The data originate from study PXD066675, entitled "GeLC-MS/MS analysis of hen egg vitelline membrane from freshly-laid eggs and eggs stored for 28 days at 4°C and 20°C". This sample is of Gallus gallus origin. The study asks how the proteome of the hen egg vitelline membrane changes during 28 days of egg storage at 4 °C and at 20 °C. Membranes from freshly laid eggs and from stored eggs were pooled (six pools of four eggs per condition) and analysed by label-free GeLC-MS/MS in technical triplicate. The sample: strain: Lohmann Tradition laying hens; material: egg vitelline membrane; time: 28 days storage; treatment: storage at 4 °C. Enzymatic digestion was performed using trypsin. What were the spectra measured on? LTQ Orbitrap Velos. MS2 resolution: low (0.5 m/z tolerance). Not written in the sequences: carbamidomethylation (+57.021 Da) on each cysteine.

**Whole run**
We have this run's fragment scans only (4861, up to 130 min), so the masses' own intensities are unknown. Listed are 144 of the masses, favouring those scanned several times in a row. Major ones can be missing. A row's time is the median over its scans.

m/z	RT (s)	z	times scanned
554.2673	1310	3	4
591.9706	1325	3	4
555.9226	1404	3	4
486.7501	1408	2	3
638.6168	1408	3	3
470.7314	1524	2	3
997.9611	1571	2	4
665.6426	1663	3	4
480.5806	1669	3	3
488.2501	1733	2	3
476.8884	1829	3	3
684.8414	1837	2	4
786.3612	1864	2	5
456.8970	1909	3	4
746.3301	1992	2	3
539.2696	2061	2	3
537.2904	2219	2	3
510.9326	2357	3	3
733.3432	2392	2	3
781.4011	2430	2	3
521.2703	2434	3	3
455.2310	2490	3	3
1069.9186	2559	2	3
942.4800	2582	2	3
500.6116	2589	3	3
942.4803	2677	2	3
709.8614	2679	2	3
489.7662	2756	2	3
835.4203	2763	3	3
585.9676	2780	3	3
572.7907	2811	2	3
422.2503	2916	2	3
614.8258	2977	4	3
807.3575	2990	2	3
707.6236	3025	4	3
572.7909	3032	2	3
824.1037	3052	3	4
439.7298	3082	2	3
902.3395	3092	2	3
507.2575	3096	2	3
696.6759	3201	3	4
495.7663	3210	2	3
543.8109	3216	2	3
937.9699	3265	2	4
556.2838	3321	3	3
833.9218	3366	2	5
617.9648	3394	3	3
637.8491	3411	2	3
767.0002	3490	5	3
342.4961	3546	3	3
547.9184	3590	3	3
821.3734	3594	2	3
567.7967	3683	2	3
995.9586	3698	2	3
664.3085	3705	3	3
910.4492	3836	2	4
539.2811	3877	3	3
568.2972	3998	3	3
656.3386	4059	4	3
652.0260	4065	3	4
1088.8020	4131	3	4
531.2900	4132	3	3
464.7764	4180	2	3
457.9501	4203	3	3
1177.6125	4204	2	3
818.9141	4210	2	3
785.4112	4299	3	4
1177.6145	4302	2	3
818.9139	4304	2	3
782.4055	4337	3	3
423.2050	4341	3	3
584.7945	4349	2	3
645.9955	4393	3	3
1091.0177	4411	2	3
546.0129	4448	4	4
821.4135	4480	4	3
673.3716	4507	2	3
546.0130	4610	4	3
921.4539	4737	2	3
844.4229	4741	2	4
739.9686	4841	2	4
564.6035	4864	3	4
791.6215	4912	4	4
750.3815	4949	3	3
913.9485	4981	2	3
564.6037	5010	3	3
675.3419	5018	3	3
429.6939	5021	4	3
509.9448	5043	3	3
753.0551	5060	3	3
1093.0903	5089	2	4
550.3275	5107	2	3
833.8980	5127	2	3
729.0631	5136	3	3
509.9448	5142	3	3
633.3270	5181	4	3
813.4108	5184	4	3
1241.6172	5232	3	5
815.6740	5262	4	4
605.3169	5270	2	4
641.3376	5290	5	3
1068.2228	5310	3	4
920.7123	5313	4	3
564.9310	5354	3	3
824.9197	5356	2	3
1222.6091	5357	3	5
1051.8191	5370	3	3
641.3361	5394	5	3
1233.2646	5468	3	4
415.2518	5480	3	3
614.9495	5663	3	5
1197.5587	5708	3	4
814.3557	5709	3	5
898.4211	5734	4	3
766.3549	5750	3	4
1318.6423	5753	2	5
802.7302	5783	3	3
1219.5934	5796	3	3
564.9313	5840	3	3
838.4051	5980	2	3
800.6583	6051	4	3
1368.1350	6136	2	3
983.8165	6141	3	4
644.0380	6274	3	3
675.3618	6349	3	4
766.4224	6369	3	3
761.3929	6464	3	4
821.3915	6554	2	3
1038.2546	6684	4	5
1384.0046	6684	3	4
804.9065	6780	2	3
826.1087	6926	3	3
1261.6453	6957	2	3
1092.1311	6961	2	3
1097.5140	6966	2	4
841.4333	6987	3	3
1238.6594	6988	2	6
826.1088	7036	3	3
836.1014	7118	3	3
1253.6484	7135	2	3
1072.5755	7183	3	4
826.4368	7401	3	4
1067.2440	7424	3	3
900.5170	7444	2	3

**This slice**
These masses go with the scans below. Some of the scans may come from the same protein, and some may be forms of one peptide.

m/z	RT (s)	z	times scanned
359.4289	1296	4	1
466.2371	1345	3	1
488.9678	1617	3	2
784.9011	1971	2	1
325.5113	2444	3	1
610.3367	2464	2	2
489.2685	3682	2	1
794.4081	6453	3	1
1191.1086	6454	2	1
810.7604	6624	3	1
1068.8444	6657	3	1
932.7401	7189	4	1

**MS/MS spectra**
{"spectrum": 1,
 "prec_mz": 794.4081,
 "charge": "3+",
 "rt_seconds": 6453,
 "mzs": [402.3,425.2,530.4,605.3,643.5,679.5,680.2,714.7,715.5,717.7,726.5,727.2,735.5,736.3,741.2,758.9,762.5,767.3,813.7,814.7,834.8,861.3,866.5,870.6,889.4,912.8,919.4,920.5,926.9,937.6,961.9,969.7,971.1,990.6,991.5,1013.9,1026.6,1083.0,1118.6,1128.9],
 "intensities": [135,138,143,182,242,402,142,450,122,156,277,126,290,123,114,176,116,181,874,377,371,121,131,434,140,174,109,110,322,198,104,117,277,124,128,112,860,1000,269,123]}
Assignment: QQNAYGGFASTQDTVVALQALAK - near certain, 99%
Protein: Alpha-2-macroglobulin like 1 (A2ML1, A0A8V0ZQ48)
Ion assignments:
402.3	y4
530.4	y5
643.5	y6
714.7	y7
813.7	y8
912.8	y9
1013.9	y10
1128.9	y11
679.5	y13++
758.9	y15++
889.4	y18++
605.3	b5
866.5	b8
937.6	b9
735.5	b14++
834.8	b16++
926.9	b18++
990.6	b19++
1083.0	b21++
425.2	b4-NH3
920.5	b9-NH3
726.5	b14-H2O++
715.5	y7 isotope
814.7	y8 isotope

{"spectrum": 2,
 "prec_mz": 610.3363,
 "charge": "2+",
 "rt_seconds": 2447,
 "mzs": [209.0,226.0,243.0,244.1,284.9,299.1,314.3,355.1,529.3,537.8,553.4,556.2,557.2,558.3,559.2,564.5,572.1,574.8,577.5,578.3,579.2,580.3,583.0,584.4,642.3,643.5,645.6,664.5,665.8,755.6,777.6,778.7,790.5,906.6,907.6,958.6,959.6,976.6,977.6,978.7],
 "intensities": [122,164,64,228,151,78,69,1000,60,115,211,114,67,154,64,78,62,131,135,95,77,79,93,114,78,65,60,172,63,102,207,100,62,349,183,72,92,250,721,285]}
Assignment: NKAELSFSVPK - near certain, 99%
Protein: Alpha-2-macroglobulin like 1 (A2ML1, A0A8V0ZQ48)
Ion assignments:
577.5	y5
664.5	y6
777.6	y7
906.6	y8
977.6	y9
553.4	y10++
314.3	b3
790.5	b7
976.6	b9
958.6	b9-H2O
959.6	b9-NH3 or y9-H2O
778.7	y7 isotope
907.6	y8 isotope
978.7	y9 isotope

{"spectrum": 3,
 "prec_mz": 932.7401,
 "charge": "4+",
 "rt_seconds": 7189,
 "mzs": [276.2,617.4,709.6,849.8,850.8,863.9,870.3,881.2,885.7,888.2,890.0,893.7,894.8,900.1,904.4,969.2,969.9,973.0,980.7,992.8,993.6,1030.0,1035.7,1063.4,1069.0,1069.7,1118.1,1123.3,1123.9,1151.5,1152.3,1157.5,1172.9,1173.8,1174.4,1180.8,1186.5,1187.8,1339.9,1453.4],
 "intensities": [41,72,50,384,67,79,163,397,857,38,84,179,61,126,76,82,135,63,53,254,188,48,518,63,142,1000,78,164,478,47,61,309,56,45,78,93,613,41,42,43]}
Assignment: ATSTYTQALLAYTFALAKDPQRTQELLDILDEK - very likely, 90%
Protein: Alpha-2-macroglobulin like 1 (A2ML1, A0A8V0ZQ48)
Ion assignments:
276.2	y2
617.4	y5
870.3	y22+++
1339.9	y23++
893.7	y23+++
969.2	y25+++
992.8	y26+++
1069.0	y28+++
1123.3	y29+++
881.2	b24+++
885.7	b17-H2O++
993.6	b27-H2O+++
849.8	y14++ or b16-H2O++

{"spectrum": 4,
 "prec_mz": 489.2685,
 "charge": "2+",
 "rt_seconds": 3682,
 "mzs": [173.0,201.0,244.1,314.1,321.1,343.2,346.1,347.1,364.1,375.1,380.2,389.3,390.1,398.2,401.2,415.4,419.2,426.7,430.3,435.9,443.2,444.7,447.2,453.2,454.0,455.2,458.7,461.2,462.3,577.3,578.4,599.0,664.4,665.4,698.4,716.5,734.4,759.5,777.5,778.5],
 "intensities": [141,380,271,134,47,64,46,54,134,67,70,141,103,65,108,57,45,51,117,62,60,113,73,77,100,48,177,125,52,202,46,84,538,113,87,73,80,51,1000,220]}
Compared with scan 2, this peptide measures about 242.14 Da lighter. Recurring here: that scan's y5, y6 and y7. Shifted by that mass: scan 2's b9 to 734.4 (b7 here).
Assignment: AELSFSVPK - near certain, 99%
Protein: Alpha-2-macroglobulin like 1 (A2ML1, A0A8V0ZQ48)
Ion assignments:
244.1	y2
343.2	y3
430.3	y4
577.3	y5
664.4	y6
777.5	y7
389.3	y7++
454.0	y8++
201.0	b2
314.1	b3
401.2	b4
734.4	b7
759.5	y7-H2O
380.2	y7-H2O++
444.7	y8-H2O++
716.5	b7-H2O
173.0	a2
578.4	y5 isotope
665.4	y6 isotope
778.5	y7 isotope

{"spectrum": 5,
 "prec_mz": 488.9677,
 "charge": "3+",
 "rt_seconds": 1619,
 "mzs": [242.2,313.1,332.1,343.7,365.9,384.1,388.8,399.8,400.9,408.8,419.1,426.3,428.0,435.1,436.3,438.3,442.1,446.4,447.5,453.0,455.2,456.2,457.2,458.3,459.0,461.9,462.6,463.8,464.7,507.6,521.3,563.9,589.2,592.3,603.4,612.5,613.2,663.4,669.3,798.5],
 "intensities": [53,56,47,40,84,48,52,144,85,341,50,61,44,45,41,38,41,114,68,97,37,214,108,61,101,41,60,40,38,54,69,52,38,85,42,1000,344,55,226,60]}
Assignment: KLPLSKPPLGTASR - very likely, 90%
Protein: Collagen alpha-1(XVIII) chain (A0A8V0ZQJ6)
Ion assignments:
798.5	y8
399.8	y8++
463.8	y9++
563.9	y11++
612.5	y12++
408.8	y12+++
669.3	y13++
446.4	y13+++
242.2	b2
521.3	b5-H2O

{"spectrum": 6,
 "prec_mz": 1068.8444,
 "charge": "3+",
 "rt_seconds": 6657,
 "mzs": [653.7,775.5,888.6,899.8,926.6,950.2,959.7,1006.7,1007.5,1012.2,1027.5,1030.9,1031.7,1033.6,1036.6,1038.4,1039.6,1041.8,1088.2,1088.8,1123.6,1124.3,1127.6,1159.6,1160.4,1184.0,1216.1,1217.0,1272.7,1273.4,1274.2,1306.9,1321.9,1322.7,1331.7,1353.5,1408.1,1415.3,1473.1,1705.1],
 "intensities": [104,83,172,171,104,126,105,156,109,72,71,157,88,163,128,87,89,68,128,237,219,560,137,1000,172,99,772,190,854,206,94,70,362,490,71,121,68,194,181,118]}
Assignment: GGM(+15.99)DGEVLLAAYITAAYM(+15.99)ERGDTPESTVVR - very likely, 90%
Protein: Alpha-2-macroglobulin like 1 (A2ML1, A0A8V0ZQ48)
Ion assignments:
899.8	y16++
950.2	y17++
1006.7	y18++
1088.2	y19++
1123.6	y20++
1321.9	y24++
959.7	b10
1306.9	b13
1322.7	b25++
775.5	b8 or b16++
888.6	y8 or b9
1030.9	b11 or y28+++

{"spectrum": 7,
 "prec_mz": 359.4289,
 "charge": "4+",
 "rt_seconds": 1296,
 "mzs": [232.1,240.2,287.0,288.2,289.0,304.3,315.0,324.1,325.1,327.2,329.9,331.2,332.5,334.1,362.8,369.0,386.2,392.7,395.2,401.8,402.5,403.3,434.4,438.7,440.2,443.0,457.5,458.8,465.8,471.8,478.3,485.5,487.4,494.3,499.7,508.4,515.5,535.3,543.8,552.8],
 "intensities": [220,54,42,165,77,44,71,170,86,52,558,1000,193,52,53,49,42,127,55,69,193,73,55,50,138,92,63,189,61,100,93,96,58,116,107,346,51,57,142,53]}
Assignment: SQGGEPTYNVAVGR - very likely, 90%
Protein: Profilin (PFN2, A0A8V0X163)
Ion assignments:
232.1	y2
331.2	y3
440.2	y8++
329.9	b4
508.4	b10-H2O++
543.8	b11-H2O++

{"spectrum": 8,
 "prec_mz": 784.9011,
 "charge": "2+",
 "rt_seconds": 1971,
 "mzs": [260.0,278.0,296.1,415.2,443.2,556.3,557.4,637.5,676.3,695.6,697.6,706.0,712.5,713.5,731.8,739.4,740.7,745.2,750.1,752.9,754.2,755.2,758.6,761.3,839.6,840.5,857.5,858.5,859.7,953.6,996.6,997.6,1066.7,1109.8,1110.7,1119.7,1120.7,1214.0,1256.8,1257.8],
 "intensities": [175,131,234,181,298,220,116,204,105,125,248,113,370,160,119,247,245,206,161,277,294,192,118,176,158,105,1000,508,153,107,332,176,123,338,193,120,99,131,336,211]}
Assignment: ASHFIRPFYSTSR - near certain, 99%
Protein: Alpha-2-macroglobulin like 1 (A2ML1, A0A8V0ZQ48)
Ion assignments:
857.5	y7
637.5	y10++
706.0	y11++
296.1	b3
443.2	b4
556.3	b5
712.5	b6
1119.7	b9
996.6	y8-NH3
278.0	b3-H2O
415.2	a4
713.5	b6 isotope
858.5	y7 isotope
997.6	y8-NH3 isotope
1120.7	b9 isotope

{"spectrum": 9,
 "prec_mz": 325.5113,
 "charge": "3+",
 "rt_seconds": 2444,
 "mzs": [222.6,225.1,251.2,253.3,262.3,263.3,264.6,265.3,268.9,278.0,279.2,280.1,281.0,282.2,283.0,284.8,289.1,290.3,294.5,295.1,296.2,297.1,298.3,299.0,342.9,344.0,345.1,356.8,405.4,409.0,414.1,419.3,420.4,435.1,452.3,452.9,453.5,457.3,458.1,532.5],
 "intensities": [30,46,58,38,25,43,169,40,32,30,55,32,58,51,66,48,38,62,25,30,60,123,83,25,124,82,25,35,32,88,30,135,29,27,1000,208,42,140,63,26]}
Against scan 8, the neutral mass is about 594.28 Da lighter. Shared peaks include that scan's b3. Shifted by that mass, divided by the ion's charge: scan 8's y7 to 263.3 (y2 here), y11++ to 409.0 (y6++ here).
Assignment: ASHFIRPF - near certain, 99%
Protein: Alpha-2-macroglobulin like 1 (A2ML1, A0A8V0ZQ48)
Ion assignments:
263.3	y2
419.3	y3
532.5	y4
409.0	y6++
452.3	y7++
296.2	b3
420.4	y3 isotope

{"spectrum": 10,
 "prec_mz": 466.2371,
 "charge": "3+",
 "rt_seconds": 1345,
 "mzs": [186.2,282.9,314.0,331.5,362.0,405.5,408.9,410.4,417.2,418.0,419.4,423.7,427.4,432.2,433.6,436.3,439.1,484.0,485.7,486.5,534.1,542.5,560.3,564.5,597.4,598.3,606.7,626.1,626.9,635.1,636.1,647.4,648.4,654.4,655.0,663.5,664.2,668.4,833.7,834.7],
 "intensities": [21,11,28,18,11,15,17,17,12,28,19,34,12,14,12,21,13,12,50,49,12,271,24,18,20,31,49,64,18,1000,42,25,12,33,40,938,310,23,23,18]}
Assignment: AGGQIHWSQTPSK - near certain, 99%
Protein: Alpha-2-macroglobulin like 1 (A2ML1, A0A8V0ZQ48)
Ion assignments:
560.3	y5
647.4	y6
833.7	y7
485.7	y8++
542.5	y9++
606.7	y10++
635.1	y11++
663.5	y12++
186.2	b3
597.4	y10-H2O++
654.4	y12-H2O++
648.4	y6 isotope

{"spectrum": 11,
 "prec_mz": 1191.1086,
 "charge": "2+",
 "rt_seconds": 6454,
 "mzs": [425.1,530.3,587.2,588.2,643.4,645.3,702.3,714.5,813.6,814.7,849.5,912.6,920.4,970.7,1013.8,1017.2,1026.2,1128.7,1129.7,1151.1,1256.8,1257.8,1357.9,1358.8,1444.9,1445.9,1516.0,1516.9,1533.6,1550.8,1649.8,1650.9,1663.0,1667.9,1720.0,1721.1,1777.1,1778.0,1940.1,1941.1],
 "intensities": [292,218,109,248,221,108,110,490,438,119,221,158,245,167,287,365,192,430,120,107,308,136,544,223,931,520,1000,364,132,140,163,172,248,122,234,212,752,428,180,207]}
The same neutral mass as scan 1, in a different charge state and at about the same time. Shared peaks include scan 1's y5, y6, y7, y8, y9, y10 and y11.
Assignment: QQNAYGGFASTQDTVVALQALAK - near certain, 99%
Protein: Alpha-2-macroglobulin like 1 (A2ML1, A0A8V0ZQ48)
Ion assignments:
530.3	y5
643.4	y6
714.5	y7
813.6	y8
912.6	y9
1013.8	y10
1128.7	y11
1256.8	y12
1357.9	y13
1444.9	y14
1516.0	y15
1663.0	y16
1720.0	y17
1777.1	y18
1940.1	y19
970.7	y19++
1667.9	b16
425.1	b4-NH3
587.2	b5-H2O
588.2	b5-NH3
645.3	b6-NH3
702.3	b7-NH3
849.5	b8-NH3
920.4	b9-NH3
1550.8	b15-H2O
1649.8	b16-H2O
814.7	y8 isotope
1129.7	y11 isotope
1257.8	y12 isotope
1358.8	y13 isotope
1445.9	y14 isotope
1516.9	y15 isotope
1650.9	b16-H2O isotope
1721.1	y17 isotope
1778.0	y18 isotope
1941.1	y19 isotope

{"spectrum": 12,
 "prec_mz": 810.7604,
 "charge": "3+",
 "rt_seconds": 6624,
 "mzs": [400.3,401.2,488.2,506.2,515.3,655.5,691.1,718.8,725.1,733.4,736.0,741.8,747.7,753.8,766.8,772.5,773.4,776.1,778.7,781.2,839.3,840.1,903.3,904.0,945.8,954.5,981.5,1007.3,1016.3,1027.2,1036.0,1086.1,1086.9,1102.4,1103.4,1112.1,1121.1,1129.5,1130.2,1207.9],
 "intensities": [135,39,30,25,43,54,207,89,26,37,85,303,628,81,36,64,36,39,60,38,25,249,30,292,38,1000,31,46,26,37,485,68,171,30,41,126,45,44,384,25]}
Assignment: ATSTYTQALLAYTFALAKDPQR - near certain, 99%
Protein: Alpha-2-macroglobulin like 1 (A2ML1, A0A8V0ZQ48)
Ion assignments:
400.3	y3
515.3	y4
655.5	y11++
691.1	y12++
747.7	y13++
954.5	y17++
1036.0	y18++
1086.1	y19++
753.8	y20+++
1016.3	b19++
506.2	b5-H2O
718.8	y19-H2O+++ or y19-NH3+++
401.2	y3 isotope

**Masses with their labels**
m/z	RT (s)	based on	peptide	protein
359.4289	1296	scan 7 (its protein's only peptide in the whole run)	SQGGEPTYNVAVGR	PFN2 (rests on one peptide)
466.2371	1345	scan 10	AGGQIHWSQTPSK	A2ML1
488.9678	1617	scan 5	KLPLSKPPLGTASR	Collagen alpha-1(XVIII) chain (A0A8V0ZQJ6)
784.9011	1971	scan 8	ASHFIRPFYSTSR	A2ML1
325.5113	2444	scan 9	ASHFIRPF	A2ML1
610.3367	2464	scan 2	NKAELSFSVPK	A2ML1
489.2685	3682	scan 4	AELSFSVPK	A2ML1
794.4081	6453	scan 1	QQNAYGGFASTQDTVVALQALAK	A2ML1
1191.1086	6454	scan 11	QQNAYGGFASTQDTVVALQALAK	A2ML1
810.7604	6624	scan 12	ATSTYTQALLAYTFALAKDPQR	A2ML1
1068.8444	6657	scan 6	GGM(+15.99)DGEVLLAAYITAAYM(+15.99)ERGDTPESTVVR	A2ML1
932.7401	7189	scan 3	ATSTYTQALLAYTFALAKDPQRTQELLDILDEK	A2ML1

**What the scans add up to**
- Scans 1, 2, 3, 4, 6, 8, 9, 10, 11 and 12: 9 peptides of Alpha-2-macroglobulin like 1 (A2ML1, A0A8V0ZQ48). These scans cover residues 15-27, 139-149, 664-693, 706-738, 742-754 and 803-825 of its 1028 residues.